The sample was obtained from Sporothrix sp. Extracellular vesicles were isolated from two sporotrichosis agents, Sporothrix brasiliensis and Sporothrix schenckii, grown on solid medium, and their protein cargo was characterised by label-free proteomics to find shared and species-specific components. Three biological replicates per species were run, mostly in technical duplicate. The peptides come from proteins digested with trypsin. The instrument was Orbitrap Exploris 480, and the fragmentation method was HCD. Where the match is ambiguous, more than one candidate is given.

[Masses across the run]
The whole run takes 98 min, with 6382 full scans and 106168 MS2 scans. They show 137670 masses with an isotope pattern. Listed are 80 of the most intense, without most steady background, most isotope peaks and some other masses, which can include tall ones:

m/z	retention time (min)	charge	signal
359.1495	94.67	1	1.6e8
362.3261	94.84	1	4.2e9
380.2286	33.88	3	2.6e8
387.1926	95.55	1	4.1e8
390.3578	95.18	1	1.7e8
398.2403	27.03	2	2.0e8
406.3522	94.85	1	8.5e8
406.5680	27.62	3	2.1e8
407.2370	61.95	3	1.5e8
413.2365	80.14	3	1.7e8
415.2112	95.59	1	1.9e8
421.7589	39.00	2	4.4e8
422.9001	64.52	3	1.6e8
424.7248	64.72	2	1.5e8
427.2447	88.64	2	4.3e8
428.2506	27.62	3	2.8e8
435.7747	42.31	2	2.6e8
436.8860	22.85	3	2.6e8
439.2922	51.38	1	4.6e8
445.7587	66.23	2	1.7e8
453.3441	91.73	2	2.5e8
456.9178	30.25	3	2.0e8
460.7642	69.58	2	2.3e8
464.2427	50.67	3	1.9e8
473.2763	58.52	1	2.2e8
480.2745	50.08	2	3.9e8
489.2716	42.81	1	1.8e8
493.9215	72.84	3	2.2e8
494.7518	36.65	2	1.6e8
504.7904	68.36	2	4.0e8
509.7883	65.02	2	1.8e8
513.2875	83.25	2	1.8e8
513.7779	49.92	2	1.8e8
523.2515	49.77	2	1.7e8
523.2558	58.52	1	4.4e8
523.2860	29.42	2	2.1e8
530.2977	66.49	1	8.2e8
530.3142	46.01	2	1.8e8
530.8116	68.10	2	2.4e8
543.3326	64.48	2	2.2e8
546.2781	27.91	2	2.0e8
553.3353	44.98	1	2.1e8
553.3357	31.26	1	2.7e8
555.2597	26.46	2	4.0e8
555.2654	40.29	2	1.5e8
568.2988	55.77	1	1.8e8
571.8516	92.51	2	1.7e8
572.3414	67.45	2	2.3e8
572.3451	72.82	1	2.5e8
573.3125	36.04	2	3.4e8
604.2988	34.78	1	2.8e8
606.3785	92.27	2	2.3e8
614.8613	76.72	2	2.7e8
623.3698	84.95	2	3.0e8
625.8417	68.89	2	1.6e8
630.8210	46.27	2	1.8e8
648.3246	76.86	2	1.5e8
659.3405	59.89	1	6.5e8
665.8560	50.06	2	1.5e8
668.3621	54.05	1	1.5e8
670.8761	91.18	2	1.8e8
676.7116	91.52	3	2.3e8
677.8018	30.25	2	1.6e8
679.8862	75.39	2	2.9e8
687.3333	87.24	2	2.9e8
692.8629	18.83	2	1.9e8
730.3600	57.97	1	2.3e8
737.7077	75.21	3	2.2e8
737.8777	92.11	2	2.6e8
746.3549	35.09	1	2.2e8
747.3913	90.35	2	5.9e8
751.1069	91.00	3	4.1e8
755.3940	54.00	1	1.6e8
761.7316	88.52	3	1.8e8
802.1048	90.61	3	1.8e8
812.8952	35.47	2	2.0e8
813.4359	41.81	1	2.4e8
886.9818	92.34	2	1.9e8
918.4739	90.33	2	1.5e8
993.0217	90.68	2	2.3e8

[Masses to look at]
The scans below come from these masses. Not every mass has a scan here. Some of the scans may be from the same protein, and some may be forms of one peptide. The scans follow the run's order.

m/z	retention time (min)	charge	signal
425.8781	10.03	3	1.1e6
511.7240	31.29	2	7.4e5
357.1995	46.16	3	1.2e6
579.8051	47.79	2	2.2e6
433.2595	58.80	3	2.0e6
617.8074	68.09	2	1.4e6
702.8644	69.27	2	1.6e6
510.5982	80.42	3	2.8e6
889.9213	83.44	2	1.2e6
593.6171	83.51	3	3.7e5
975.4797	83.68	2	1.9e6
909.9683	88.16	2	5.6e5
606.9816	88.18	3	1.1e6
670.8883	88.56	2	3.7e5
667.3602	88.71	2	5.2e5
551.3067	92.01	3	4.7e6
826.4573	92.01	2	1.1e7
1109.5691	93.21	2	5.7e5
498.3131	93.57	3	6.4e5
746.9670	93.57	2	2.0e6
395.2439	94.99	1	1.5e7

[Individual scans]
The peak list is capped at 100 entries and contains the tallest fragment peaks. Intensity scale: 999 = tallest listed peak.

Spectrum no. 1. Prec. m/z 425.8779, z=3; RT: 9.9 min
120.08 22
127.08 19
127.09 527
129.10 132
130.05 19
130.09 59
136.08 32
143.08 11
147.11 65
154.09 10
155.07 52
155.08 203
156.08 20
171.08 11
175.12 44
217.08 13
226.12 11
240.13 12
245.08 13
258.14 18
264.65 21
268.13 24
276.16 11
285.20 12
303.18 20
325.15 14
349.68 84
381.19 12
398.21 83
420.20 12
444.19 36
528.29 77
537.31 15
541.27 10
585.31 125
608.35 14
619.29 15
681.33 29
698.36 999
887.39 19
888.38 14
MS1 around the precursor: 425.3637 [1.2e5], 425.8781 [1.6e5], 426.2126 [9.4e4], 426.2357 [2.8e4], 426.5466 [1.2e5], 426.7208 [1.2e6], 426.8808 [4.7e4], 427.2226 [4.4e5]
Fragment ions: 129.10 y1-H2O, 130.09 y1-NH3, 147.11 y1, 258.14 y2-H2O, 264.65 b4++, 276.16 y2, 285.20 b2, 420.20 prec-NH3+++, 444.19 b7++, 528.29 b4, 619.29 y5, 887.39 b7
ID: RKQDEDDLEK
Match probability: 0.90
Not ruled out: none
Protein: a variant or close relative of Transcription factor iws1 (IWS1, A0ABP0D5A1, Sporothrix eucalyptigena)

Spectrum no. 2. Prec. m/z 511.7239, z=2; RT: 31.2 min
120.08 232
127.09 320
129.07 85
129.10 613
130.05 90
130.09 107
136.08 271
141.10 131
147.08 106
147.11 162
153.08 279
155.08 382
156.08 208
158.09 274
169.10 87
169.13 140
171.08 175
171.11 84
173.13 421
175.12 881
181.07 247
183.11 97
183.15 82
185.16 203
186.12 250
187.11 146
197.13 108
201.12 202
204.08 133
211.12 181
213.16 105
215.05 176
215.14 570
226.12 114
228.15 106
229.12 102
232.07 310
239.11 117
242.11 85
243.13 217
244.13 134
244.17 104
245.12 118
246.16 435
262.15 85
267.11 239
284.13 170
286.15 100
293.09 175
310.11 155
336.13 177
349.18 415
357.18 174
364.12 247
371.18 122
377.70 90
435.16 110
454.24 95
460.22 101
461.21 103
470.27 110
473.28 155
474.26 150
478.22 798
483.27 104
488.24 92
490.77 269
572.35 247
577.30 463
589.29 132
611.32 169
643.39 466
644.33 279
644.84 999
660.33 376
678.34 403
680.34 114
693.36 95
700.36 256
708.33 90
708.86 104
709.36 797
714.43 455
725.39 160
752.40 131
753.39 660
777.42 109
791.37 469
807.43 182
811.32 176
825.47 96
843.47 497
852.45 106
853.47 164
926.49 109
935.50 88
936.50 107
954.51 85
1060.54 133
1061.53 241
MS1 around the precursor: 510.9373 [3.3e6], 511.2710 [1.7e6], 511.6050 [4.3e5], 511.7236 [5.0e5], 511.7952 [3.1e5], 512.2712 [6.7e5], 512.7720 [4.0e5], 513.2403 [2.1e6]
Fragment ions: 158.09 y1-NH3, 175.12 y1, 204.08 a2, 228.15 y2-H2O, 229.12 y4-NH3++, 232.07 b2, 246.16 y2, 286.15 y5-H2O++, 474.26 y4, 589.29 y5, 660.33 y6, 791.37 y7
ID: AC[+57.0215]MADIDAR
Match probability: 0.90
Not ruled out: none
Protein: Transcription factor iws1 (IWS1, A0ABP0D5A1, Sporothrix eucalyptigena)

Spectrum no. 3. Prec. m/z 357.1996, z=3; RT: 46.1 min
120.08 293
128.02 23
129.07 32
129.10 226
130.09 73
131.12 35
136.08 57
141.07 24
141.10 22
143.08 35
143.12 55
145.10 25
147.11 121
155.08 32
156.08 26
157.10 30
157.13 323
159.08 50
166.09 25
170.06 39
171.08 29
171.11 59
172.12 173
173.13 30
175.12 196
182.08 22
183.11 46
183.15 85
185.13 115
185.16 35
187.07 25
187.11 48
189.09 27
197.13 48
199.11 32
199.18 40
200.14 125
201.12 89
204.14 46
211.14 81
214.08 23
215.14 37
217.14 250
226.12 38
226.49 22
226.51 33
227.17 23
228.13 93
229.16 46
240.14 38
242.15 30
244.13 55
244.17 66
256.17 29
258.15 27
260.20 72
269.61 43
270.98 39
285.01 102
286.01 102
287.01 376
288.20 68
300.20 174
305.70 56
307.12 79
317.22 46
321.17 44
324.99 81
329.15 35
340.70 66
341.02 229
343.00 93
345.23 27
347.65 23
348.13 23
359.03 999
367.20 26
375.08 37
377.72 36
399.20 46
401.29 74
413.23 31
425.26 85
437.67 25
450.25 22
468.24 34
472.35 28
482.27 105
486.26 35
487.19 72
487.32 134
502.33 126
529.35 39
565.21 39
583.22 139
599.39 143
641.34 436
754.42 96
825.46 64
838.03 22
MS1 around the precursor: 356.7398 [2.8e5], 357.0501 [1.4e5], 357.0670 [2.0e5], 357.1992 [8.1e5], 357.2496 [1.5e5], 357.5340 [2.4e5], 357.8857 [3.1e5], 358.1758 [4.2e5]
Fragment ions: 175.12 y1, 217.14 a2, 288.20 y2, 321.17 y5++, 377.72 y6++, 413.23 y7++, 425.26 y3, 641.34 y5, 754.42 y6, 825.46 y7
ID: MIAISEHLR
Match probability: 0.99
Not ruled out: none
Protein: DASH complex subunit ASK1 (SEUCBS140593_007577, A0ABP0CF04, Sporothrix eucalyptigena)

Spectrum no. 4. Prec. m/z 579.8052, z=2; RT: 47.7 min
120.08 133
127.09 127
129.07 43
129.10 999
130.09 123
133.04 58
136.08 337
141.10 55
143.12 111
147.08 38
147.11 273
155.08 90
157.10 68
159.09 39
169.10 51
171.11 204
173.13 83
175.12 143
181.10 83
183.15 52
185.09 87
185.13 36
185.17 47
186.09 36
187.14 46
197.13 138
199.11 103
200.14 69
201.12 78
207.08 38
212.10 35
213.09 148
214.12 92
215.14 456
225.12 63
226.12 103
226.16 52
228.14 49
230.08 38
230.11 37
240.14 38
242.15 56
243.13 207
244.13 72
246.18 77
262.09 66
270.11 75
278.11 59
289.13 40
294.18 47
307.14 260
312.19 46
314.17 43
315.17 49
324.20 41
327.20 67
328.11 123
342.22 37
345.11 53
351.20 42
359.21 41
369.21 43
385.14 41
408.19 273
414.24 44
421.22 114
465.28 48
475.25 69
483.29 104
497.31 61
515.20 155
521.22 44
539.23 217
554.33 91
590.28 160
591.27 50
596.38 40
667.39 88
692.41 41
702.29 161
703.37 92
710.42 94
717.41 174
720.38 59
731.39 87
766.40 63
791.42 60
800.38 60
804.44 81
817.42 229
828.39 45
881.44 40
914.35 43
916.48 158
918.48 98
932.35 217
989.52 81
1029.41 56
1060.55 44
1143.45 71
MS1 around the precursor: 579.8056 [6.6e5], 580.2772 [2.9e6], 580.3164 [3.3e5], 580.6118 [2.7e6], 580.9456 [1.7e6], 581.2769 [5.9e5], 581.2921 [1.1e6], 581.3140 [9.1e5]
Fragment ions: 129.10 y1-H2O, 130.09 y1-NH3, 147.11 y1, 215.14 a2, 225.12 b2-H2O, 243.13 b2, 246.18 y2, 324.20 b3-H2O, 475.25 y4, 590.28 y5, 703.37 y6, 800.38 y7-NH3, 916.48 y8
ID: ELVNIDNDVK
Match probability: 0.95
Not ruled out: none
Protein: a variant or close relative of V-type proton ATPase subunit C (VMA5, A0ABP0CTV0, Sporothrix eucalyptigena)

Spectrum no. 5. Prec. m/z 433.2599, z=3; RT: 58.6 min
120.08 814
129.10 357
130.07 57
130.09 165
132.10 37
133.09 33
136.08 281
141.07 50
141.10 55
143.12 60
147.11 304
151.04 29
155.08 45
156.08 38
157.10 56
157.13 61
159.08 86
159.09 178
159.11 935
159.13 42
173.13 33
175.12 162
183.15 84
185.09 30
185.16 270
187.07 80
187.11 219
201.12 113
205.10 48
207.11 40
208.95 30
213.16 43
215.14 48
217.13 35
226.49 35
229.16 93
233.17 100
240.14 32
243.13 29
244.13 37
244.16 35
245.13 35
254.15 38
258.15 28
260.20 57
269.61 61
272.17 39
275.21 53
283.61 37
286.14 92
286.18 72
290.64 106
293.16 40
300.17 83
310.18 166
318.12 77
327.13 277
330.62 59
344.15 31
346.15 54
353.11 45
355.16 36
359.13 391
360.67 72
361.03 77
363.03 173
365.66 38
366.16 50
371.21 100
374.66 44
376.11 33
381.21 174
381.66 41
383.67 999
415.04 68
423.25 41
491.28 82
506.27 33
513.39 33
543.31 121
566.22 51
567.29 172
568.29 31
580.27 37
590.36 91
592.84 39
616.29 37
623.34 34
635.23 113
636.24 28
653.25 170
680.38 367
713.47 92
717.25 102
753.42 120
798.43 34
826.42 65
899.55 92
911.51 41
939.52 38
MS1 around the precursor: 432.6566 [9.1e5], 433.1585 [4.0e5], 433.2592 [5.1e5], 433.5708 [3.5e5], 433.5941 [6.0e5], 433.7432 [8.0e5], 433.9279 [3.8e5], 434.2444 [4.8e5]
Fragment ions: 129.10 y1-H2O, 130.09 y1-NH3, 147.11 y1, 159.09 imm(W), 185.16 a2, 213.16 b2, 260.20 y2, 381.21 b4-H2O, 543.31 y9++, 567.29 b5-H2O, 592.84 y10++, 713.47 y6, 899.55 y7
ID: LVGEWSRPILK
Match probability: 0.99
Not ruled out: none
Protein: Transcription factor iws1 (IWS1, A0ABP0D5A1, Sporothrix eucalyptigena)

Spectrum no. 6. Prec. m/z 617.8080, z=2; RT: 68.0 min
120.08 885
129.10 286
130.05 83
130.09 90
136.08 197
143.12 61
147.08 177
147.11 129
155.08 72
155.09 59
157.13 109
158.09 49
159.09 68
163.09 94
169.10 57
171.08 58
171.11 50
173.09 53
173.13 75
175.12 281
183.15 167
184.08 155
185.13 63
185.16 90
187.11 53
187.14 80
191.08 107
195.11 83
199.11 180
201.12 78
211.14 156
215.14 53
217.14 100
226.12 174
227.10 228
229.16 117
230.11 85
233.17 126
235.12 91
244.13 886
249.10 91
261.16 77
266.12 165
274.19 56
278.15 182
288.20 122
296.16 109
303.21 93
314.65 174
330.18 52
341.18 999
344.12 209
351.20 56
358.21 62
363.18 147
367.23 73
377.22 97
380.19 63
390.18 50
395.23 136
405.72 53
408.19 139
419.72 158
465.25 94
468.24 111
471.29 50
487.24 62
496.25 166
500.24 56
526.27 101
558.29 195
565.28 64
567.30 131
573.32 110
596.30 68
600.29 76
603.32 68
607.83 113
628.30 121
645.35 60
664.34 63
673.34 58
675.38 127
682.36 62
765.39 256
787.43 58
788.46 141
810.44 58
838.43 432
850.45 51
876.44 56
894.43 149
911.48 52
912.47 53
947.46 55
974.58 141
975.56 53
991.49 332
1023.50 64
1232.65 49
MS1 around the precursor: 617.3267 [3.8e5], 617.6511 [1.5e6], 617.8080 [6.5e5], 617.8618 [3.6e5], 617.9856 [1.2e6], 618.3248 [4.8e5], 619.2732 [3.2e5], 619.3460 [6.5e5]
Fragment ions: 120.08 imm(F), 158.09 y1-NH3, 175.12 y1, 226.12 b2-H2O, 244.13 b2, 341.18 b3, 487.24 y8-H2O++, 496.25 y8++, 565.28 y4, 664.34 y5, 765.39 y6, 894.43 y7, 991.49 y8
ID: [+43.0058]-TVPETVENFR
Match probability: 0.75
Not ruled out: none
Protein: Peptidyl-prolyl cis-trans isomerase (CPR2, A0ABP0BUP2, Sporothrix eucalyptigena), if the peptide is right

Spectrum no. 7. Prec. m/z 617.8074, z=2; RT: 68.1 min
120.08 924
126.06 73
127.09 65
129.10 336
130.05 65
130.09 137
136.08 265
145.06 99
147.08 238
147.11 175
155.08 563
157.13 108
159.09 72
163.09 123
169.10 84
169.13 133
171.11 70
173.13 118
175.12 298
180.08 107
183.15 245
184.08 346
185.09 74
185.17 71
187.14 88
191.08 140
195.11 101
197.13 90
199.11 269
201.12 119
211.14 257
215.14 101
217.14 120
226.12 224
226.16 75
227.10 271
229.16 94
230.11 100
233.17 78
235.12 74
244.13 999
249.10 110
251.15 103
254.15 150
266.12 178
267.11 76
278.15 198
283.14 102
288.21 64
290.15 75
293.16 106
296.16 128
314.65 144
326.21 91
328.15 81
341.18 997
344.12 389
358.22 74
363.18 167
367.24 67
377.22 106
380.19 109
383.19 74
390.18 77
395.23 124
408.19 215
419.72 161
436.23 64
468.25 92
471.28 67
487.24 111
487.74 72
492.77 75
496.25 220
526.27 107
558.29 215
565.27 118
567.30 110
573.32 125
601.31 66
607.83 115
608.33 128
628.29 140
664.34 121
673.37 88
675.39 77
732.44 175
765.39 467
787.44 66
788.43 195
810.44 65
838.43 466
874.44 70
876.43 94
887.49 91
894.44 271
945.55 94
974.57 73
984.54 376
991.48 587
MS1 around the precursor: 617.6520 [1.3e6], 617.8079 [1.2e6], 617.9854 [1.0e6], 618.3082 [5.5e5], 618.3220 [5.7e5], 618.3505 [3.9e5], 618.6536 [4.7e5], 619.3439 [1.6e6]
Fragment ions: 120.08 imm(F), 145.06 b1, 175.12 y1, 226.12 b2-H2O, 244.13 b2, 328.15 internal PET, 341.18 b3, 383.19 y6++, 436.23 y3, 487.24 y8-H2O++, 487.74 y8-NH3++, 496.25 y8++, 565.27 y4, 664.34 y5, 765.39 y6, 894.44 y7, 991.48 y8
ID: [+43.0058]-TVPETVENFR
Match probability: 0.80
Not ruled out: none
Protein: Peptidyl-prolyl cis-trans isomerase (CPR2, A0ABP0BUP2, Sporothrix eucalyptigena), if the peptide is right

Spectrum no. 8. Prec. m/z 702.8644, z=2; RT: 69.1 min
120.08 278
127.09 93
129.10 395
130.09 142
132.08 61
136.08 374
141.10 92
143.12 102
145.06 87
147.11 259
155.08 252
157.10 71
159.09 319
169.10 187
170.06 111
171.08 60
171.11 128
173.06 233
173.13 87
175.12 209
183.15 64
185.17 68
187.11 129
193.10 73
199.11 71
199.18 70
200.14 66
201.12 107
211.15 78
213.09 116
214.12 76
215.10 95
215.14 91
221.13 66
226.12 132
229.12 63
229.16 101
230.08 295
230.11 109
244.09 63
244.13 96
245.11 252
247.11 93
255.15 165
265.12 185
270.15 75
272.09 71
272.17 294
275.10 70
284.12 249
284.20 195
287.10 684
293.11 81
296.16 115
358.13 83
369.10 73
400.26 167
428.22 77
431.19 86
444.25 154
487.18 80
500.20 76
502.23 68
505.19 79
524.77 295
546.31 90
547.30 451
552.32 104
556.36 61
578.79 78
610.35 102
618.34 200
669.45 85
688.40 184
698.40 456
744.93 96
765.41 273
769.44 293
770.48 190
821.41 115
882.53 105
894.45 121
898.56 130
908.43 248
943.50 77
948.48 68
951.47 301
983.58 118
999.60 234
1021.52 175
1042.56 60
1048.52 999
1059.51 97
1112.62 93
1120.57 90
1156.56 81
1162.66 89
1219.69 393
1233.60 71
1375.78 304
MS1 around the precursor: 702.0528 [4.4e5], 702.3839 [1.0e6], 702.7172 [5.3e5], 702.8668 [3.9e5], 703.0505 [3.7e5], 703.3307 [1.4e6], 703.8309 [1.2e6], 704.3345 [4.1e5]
Fragment ions: 136.08 imm(Y), 175.12 y1, 255.15 y2-NH3, 265.12 a2, 272.17 y2, 275.10 b2-H2O, 293.11 b2, 505.19 b4-H2O, 698.40 y6, 769.44 y7, 882.53 y8, 983.58 y9, 1112.62 y10
ID: EYETLAPMVVPR
Match probability: 0.99
Not ruled out: none
Protein: V-type proton ATPase subunit C (VMA5, A0ABP0CTV0, Sporothrix eucalyptigena)

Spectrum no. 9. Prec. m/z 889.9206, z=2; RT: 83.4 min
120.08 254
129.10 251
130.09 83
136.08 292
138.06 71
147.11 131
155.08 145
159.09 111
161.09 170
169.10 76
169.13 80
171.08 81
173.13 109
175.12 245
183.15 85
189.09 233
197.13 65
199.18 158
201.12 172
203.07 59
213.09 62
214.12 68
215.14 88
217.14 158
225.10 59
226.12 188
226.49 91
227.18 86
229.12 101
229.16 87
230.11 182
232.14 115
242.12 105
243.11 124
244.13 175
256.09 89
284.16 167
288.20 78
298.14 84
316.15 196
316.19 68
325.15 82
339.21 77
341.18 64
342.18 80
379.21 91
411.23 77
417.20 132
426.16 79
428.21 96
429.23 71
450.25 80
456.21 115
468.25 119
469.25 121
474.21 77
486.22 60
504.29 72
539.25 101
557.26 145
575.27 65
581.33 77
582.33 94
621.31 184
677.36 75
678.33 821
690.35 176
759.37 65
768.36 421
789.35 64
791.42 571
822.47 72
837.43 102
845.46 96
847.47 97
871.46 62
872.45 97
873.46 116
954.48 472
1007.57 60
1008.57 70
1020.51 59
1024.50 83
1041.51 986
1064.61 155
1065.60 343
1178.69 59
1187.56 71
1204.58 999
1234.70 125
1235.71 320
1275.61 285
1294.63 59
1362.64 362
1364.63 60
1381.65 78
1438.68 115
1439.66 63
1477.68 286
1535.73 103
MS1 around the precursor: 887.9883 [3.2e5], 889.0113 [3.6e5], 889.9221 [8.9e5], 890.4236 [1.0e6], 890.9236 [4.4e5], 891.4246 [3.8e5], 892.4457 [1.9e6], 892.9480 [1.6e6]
Fragment ions: 120.08 imm(F), 136.08 imm(Y), 161.09 a2, 171.08 b2-H2O, 173.13 internal SL-CO, 175.12 y1, 189.09 b2, 201.12 internal SL, 203.07 internal DS, 229.12 internal LD, 232.14 y2, 243.11 internal GNA, 284.16 b3-H2O, 298.14 internal SLD-H2O, 316.15 internal SLD, 342.18 internal LGGN, 379.21 y3, 417.20 b4, 450.25 y4, 486.22 b5-H2O, 557.26 b6-H2O, 575.27 b6, 621.31 y6, 678.33 y7, 791.42 y8, 954.48 y9, 1041.51 y10, 1204.58 y11, 1275.61 y12, 1362.64 y13, 1477.68 y14
ID: TSLDSAYSYLGGNAFGR
Match probability: 0.99
Not ruled out: none
Protein: V-type proton ATPase subunit C (VMA5, A0ABP0CTV0, Sporothrix eucalyptigena)

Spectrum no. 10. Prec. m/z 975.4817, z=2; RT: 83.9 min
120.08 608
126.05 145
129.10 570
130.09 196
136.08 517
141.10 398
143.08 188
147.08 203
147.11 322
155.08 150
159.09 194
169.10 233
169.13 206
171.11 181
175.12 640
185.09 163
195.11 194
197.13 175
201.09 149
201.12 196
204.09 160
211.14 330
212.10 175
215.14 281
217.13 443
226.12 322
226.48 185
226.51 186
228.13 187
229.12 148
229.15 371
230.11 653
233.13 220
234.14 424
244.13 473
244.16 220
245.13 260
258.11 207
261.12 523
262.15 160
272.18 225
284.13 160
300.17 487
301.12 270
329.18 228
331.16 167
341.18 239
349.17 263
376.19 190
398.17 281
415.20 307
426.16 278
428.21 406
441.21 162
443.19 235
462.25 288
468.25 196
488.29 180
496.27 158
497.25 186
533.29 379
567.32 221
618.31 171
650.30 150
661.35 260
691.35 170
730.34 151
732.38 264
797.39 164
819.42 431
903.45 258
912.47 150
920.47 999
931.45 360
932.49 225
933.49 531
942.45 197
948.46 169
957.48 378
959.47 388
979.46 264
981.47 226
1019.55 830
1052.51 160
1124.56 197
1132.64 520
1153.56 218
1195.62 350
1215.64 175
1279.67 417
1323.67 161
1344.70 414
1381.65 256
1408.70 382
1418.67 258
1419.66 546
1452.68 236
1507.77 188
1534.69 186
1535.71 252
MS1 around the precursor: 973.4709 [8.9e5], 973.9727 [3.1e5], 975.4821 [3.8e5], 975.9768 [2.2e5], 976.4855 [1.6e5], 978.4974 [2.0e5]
Fragment ions: -
ID: unidentified

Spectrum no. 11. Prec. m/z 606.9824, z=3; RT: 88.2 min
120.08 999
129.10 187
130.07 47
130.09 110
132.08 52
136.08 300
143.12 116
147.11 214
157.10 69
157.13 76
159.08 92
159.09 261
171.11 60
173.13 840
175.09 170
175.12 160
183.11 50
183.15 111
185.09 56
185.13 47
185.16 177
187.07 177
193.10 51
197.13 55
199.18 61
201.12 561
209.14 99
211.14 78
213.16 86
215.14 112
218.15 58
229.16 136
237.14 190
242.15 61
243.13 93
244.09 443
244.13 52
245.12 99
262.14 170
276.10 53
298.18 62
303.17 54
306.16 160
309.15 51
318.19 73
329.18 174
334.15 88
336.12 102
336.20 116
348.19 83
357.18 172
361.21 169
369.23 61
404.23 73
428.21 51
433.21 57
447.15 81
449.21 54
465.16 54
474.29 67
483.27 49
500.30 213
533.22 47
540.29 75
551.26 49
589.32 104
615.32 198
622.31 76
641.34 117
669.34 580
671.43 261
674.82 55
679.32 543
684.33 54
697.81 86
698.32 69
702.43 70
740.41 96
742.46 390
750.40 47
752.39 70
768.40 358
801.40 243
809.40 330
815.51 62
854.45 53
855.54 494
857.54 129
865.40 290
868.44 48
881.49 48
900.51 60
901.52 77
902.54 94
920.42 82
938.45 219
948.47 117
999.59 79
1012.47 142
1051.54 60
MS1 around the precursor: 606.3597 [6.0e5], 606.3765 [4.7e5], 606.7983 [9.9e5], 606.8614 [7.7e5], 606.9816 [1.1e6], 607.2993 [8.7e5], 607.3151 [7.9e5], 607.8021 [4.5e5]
Fragment ions: 120.08 imm(F), 129.10 y1-H2O, 130.09 y1-NH3, 136.08 imm(Y), 147.11 y1, 209.14 a2, 237.14 b2, 244.13 y2-H2O, 245.12 y2-NH3, 262.14 y2, 318.19 b3-H2O, 336.12 internal GYD, 336.20 b3, 361.21 y3, 433.21 internal VFGE, 465.16 internal EGYD, 474.29 y4, 483.27 b4, 540.29 b5, 589.32 y5, 641.34 a6, 669.34 b6, 740.41 a7, 750.40 b7-H2O, 752.39 y6, 768.40 b7, 809.40 y7, 881.49 b8, 938.45 y8, 1051.54 y9
ID: HVVFGEVLEGYDIVDK
Match probability: 0.99
Not ruled out: none
Protein: a variant or close relative of Peptidyl-prolyl cis-trans isomerase (CPR2, A0ABP0BUP2, Sporothrix eucalyptigena)

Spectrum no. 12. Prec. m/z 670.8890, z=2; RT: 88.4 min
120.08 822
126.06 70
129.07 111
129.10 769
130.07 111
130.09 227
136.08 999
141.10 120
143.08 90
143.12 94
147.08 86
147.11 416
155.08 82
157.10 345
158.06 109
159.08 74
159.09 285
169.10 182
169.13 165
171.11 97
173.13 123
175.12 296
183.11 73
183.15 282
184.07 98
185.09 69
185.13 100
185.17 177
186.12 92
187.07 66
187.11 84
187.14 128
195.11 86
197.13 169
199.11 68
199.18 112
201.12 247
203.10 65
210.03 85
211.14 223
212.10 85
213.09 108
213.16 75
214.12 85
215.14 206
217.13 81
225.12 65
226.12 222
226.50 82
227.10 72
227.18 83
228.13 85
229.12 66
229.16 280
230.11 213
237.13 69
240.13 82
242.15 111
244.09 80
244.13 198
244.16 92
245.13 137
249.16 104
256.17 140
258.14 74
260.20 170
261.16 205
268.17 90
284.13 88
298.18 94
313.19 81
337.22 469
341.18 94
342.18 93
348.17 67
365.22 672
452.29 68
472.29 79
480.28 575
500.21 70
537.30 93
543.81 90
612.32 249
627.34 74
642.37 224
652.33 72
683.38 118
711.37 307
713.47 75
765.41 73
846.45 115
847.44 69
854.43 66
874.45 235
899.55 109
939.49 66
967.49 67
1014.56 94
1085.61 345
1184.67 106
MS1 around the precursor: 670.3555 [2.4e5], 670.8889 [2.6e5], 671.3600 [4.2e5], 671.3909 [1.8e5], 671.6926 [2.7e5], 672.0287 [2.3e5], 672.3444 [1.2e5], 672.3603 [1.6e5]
Against scan 5, the neutral mass is about 43.01 Da heavier. The peaks in common include scan 5's y1, y2, y6 and y7. Moved by the same mass: that scan's b2 to 256.17.
Fragment ions: 129.10 a1, 130.09 y1-NH3, 147.11 y1, 157.10 b1, 159.09 imm(W), 256.17 b2, 260.20 y2, 313.19 b3, 713.47 y6, 854.43 b7-NH3, 899.55 y7, 1085.61 y9, 1184.67 y10
ID: [+43.0058]-LVGEWSRPILK
Match probability: 0.85
Not ruled out: none
Protein: Transcription factor iws1 (IWS1, A0ABP0D5A1, Sporothrix eucalyptigena)

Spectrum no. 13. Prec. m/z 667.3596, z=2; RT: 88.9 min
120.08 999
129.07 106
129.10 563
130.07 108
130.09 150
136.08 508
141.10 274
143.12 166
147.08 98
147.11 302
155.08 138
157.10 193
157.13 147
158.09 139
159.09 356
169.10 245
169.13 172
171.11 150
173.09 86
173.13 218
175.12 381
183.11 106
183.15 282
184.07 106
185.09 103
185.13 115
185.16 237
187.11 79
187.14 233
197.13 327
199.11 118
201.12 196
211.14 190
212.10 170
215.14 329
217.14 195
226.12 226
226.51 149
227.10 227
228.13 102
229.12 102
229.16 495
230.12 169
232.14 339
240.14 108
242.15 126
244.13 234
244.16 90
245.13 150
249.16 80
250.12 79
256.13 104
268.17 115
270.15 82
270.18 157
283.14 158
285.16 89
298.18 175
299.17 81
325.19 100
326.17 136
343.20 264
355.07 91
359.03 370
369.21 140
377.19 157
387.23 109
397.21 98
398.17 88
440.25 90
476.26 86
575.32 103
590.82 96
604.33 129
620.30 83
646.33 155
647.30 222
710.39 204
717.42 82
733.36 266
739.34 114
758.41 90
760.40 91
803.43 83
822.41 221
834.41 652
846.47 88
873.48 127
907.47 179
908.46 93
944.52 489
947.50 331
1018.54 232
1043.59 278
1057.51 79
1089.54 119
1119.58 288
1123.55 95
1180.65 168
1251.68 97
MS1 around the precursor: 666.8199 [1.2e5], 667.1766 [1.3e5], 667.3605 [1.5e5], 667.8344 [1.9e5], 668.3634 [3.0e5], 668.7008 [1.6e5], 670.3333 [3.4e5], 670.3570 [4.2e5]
Fragment ions: 158.09 y1-NH3, 159.09 imm(W), 175.12 y1, 187.14 a2, 197.13 b2-H2O, 215.14 b2, 232.14 y2, 298.18 b3-H2O, 369.21 b4-H2O, 387.23 b4, 646.33 y5, 733.36 y6, 834.41 y7, 947.50 y8, 1018.54 y9, 1119.58 y10
ID: ITTAITSWLDGR
Match probability: 0.99
Not ruled out: none
Protein: Peptidyl-prolyl cis-trans isomerase (CPR2, A0ABP0BUP2, Sporothrix eucalyptigena)

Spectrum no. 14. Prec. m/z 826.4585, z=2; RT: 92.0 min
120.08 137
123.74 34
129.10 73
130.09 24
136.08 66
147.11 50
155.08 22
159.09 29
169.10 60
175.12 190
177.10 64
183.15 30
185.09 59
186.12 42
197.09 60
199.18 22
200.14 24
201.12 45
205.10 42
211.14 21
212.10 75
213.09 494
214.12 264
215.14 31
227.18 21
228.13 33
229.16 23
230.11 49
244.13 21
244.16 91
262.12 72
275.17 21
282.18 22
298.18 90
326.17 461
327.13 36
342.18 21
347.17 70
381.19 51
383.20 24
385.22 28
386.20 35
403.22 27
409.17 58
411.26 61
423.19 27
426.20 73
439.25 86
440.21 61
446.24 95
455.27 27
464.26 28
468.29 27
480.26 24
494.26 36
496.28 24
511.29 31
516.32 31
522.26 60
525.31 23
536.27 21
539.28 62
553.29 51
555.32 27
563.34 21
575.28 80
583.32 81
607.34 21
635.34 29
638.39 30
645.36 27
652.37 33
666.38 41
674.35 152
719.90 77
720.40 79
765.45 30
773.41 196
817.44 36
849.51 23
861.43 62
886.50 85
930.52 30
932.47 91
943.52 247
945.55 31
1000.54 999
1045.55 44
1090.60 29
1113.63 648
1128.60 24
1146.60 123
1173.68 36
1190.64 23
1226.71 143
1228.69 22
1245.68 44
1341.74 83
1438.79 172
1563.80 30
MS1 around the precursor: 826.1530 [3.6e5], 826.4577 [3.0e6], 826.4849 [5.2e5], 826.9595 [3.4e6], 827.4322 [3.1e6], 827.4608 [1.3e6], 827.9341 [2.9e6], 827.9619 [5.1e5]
Fragment ions: 175.12 y1, 185.09 internal PD-CO, 186.12 a2, 197.09 b2-NH3, 199.18 internal IL-CO, 212.10 internal NP, 213.09 internal PD, 214.12 b2, 227.18 internal IL, 228.13 internal LGG, 326.17 internal PDI, 327.13 internal NPD, 347.17 y3, 409.17 b4-NH3, 426.20 b4, 439.25 internal PDIL, 446.24 y4, 496.28 internal PDILG, 511.29 a5, 522.26 b5-NH3, 539.28 b5, 553.29 internal PDILGG, 575.28 y5, 635.34 b6-NH3, 652.37 b6, 674.35 y6, 719.90 y14++, 720.40 y14++ iso1, 773.41 y7, 886.50 y8, 943.52 y9, 1000.54 y10, 1113.63 y11, 1226.71 y12, 1341.74 y13, 1438.79 y14
ID: VNPDILGGLVVEVGDR
Match probability: 0.99
Not ruled out: none
Protein: ATP synthase subunit 5, mitochondrial (ATP5, A0ABP0BDG8, Sporothrix eucalyptigena)
Likely co-fragmented peptide: GFGFVTLASEELQQK, charge 2, m/z 827.43; its peaks: 147.11 y1, 205.10 b2, 262.12 b3, 275.17 y2, 516.32 y4, 861.43 y7, 932.47 y8, 1045.55 y9, 1146.60 y10, 1245.68 y11

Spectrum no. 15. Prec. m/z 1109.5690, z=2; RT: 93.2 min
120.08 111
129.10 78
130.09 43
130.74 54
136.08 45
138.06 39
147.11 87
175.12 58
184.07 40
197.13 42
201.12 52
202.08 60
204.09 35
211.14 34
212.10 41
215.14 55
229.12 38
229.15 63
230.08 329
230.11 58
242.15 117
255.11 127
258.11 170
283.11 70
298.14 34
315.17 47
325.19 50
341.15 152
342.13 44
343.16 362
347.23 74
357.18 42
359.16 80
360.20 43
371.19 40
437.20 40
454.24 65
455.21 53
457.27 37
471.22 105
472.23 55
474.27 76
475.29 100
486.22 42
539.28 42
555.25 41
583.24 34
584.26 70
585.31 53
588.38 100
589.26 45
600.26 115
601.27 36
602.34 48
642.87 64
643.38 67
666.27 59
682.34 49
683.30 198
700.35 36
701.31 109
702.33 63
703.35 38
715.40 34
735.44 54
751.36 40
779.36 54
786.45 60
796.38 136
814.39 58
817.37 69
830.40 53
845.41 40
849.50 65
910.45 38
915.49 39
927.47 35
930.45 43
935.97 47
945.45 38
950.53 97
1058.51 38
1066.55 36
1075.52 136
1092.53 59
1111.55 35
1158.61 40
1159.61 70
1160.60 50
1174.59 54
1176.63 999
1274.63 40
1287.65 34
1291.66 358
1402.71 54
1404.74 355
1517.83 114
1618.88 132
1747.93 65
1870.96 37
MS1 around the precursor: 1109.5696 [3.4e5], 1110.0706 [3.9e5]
Fragment ions: 120.08 imm(F), 129.10 y1-H2O, 130.09 y1-NH3, 147.11 y1, 197.13 internal TI-H2O, 201.12 internal SL, 202.08 a2, 215.14 internal TI, 229.12 internal DI, 230.08 b2, 230.11 internal QE-CO, 242.15 internal IQ, 258.11 internal QE, 315.17 a3, 341.15 internal QET-H2O, 342.13 internal DPE, 343.16 b3, 347.23 y3, 357.18 internal DIQ, 359.16 internal QET, 371.19 internal IQE, 457.27 internal ETIL, 471.22 b4, 475.29 y4, 486.22 internal DIQE, 583.24 b5-NH3, 588.38 y5, 589.26 internal PETNF, 600.26 b5, 683.30 b6-H2O, 701.31 b6, 735.44 y6, 796.38 b7-H2O, 814.39 b7, 910.45 b8-NH3, 950.53 y8, 1158.61 y10-H2O, 1159.61 y10-NH3, 1176.63 y10, 1274.63 y11-NH3, 1291.66 y11, 1404.74 y12, 1517.83 y13, 1618.88 y14, 1747.93 y15
ID: NDIQETILDPETNFLQSLK
Match probability: 0.99
Not ruled out: none
Protein: Transcription factor iws1 (IWS1, A0ABP0D5A1, Sporothrix eucalyptigena)

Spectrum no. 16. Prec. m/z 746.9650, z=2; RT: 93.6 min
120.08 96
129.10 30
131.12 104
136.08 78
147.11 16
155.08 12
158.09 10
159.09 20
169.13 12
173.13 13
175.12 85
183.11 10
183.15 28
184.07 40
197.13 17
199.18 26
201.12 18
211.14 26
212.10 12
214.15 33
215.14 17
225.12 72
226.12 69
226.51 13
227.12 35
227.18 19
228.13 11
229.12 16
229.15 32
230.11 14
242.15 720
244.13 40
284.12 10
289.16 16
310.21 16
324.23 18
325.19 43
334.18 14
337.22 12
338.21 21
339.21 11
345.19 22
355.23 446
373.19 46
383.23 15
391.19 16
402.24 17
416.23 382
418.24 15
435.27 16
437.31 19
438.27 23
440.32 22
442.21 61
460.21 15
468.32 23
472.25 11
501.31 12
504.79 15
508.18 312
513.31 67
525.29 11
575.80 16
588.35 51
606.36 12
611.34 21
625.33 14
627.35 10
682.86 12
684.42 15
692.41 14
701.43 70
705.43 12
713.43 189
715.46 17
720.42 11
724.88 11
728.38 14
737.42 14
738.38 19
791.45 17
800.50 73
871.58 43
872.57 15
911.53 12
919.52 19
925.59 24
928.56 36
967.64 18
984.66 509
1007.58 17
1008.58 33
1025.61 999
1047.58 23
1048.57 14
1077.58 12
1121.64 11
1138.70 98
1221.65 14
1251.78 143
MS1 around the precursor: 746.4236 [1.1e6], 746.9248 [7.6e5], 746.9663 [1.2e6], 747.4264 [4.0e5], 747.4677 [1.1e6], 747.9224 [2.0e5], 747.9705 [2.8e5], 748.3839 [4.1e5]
Fragment ions: 158.09 y1-NH3, 173.13 internal LS-CO, 175.12 y1, 183.11 internal LS-H2O, 183.15 internal LP-CO, 199.18 internal LL-CO, 201.12 internal LS, 211.14 internal LP, 214.15 a2, 225.12 b2-NH3, 226.12 internal PQ, 227.18 internal LL, 228.13 internal QV, 242.15 b2, 289.16 y2, 324.23 internal LLP, 325.19 internal PQV, 337.22 b3-H2O, 338.21 b3-NH3, 339.21 internal LPQ, 355.23 b3, 402.24 y3, 438.27 internal LPQV, 440.32 a4, 468.32 b4, 501.31 y4, 504.79 y9-NH3++, 513.31 y9++, 588.35 y5, 701.43 y6, 800.50 y7, 911.53 y8-NH3, 928.56 y8, 1008.58 y9-NH3, 1025.61 y9, 1138.70 y10, 1251.78 y11
ID: LQLLPQVLSVLNR
Match probability: 0.99
Not ruled out: none
Protein: Transcription factor iws1 (IWS1, A0ABP0D5A1, Sporothrix eucalyptigena)

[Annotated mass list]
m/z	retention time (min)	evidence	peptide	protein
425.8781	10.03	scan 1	RKQDEDDLEK	a variant or close relative of IWS1
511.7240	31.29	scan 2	AC[+57.0215]MADIDAR	IWS1
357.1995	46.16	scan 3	MIAISEHLR	DASH complex subunit ASK1 (A0ABP0CF04)
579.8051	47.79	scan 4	ELVNIDNDVK	a variant or close relative of VMA5
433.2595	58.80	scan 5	LVGEWSRPILK	IWS1
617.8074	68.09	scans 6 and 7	[+43.0058]-TVPETVENFR (uncertain)	CPR2, if the peptide is right
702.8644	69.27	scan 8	EYETLAPMVVPR	VMA5
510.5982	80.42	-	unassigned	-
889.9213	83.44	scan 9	TSLDSAYSYLGGNAFGR	VMA5
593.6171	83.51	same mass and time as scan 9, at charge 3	TSLDSAYSYLGGNAFGR	VMA5
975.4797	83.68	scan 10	unassigned	-
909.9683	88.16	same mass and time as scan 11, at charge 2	HVVFGEVLEGYDIVDK	a variant or close relative of CPR2
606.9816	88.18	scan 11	HVVFGEVLEGYDIVDK	a variant or close relative of CPR2
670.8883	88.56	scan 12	[+43.0058]-LVGEWSRPILK	IWS1
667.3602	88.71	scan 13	ITTAITSWLDGR	CPR2
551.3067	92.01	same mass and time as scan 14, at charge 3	VNPDILGGLVVEVGDR	ATP5
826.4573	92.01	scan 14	VNPDILGGLVVEVGDR	ATP5
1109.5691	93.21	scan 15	NDIQETILDPETNFLQSLK	IWS1
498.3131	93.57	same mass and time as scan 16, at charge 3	LQLLPQVLSVLNR	IWS1
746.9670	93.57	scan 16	LQLLPQVLSVLNR	IWS1
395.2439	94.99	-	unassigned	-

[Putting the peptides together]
- Scans 1, 2, 5, 12, 15 and 16: 5 peptides of Transcription factor iws1 (IWS1, A0ABP0D5A1, Sporothrix eucalyptigena) or of its close relatives.
- Scans 4, 8 and 9: 3 peptides of V-type proton ATPase subunit C (VMA5, A0ABP0CTV0, Sporothrix eucalyptigena) or of its close relatives.
- Scans 11 and 13: 2 peptides of Peptidyl-prolyl cis-trans isomerase (CPR2, A0ABP0BUP2, Sporothrix eucalyptigena) or of its close relatives. Scans 6 and 7 may belong here too.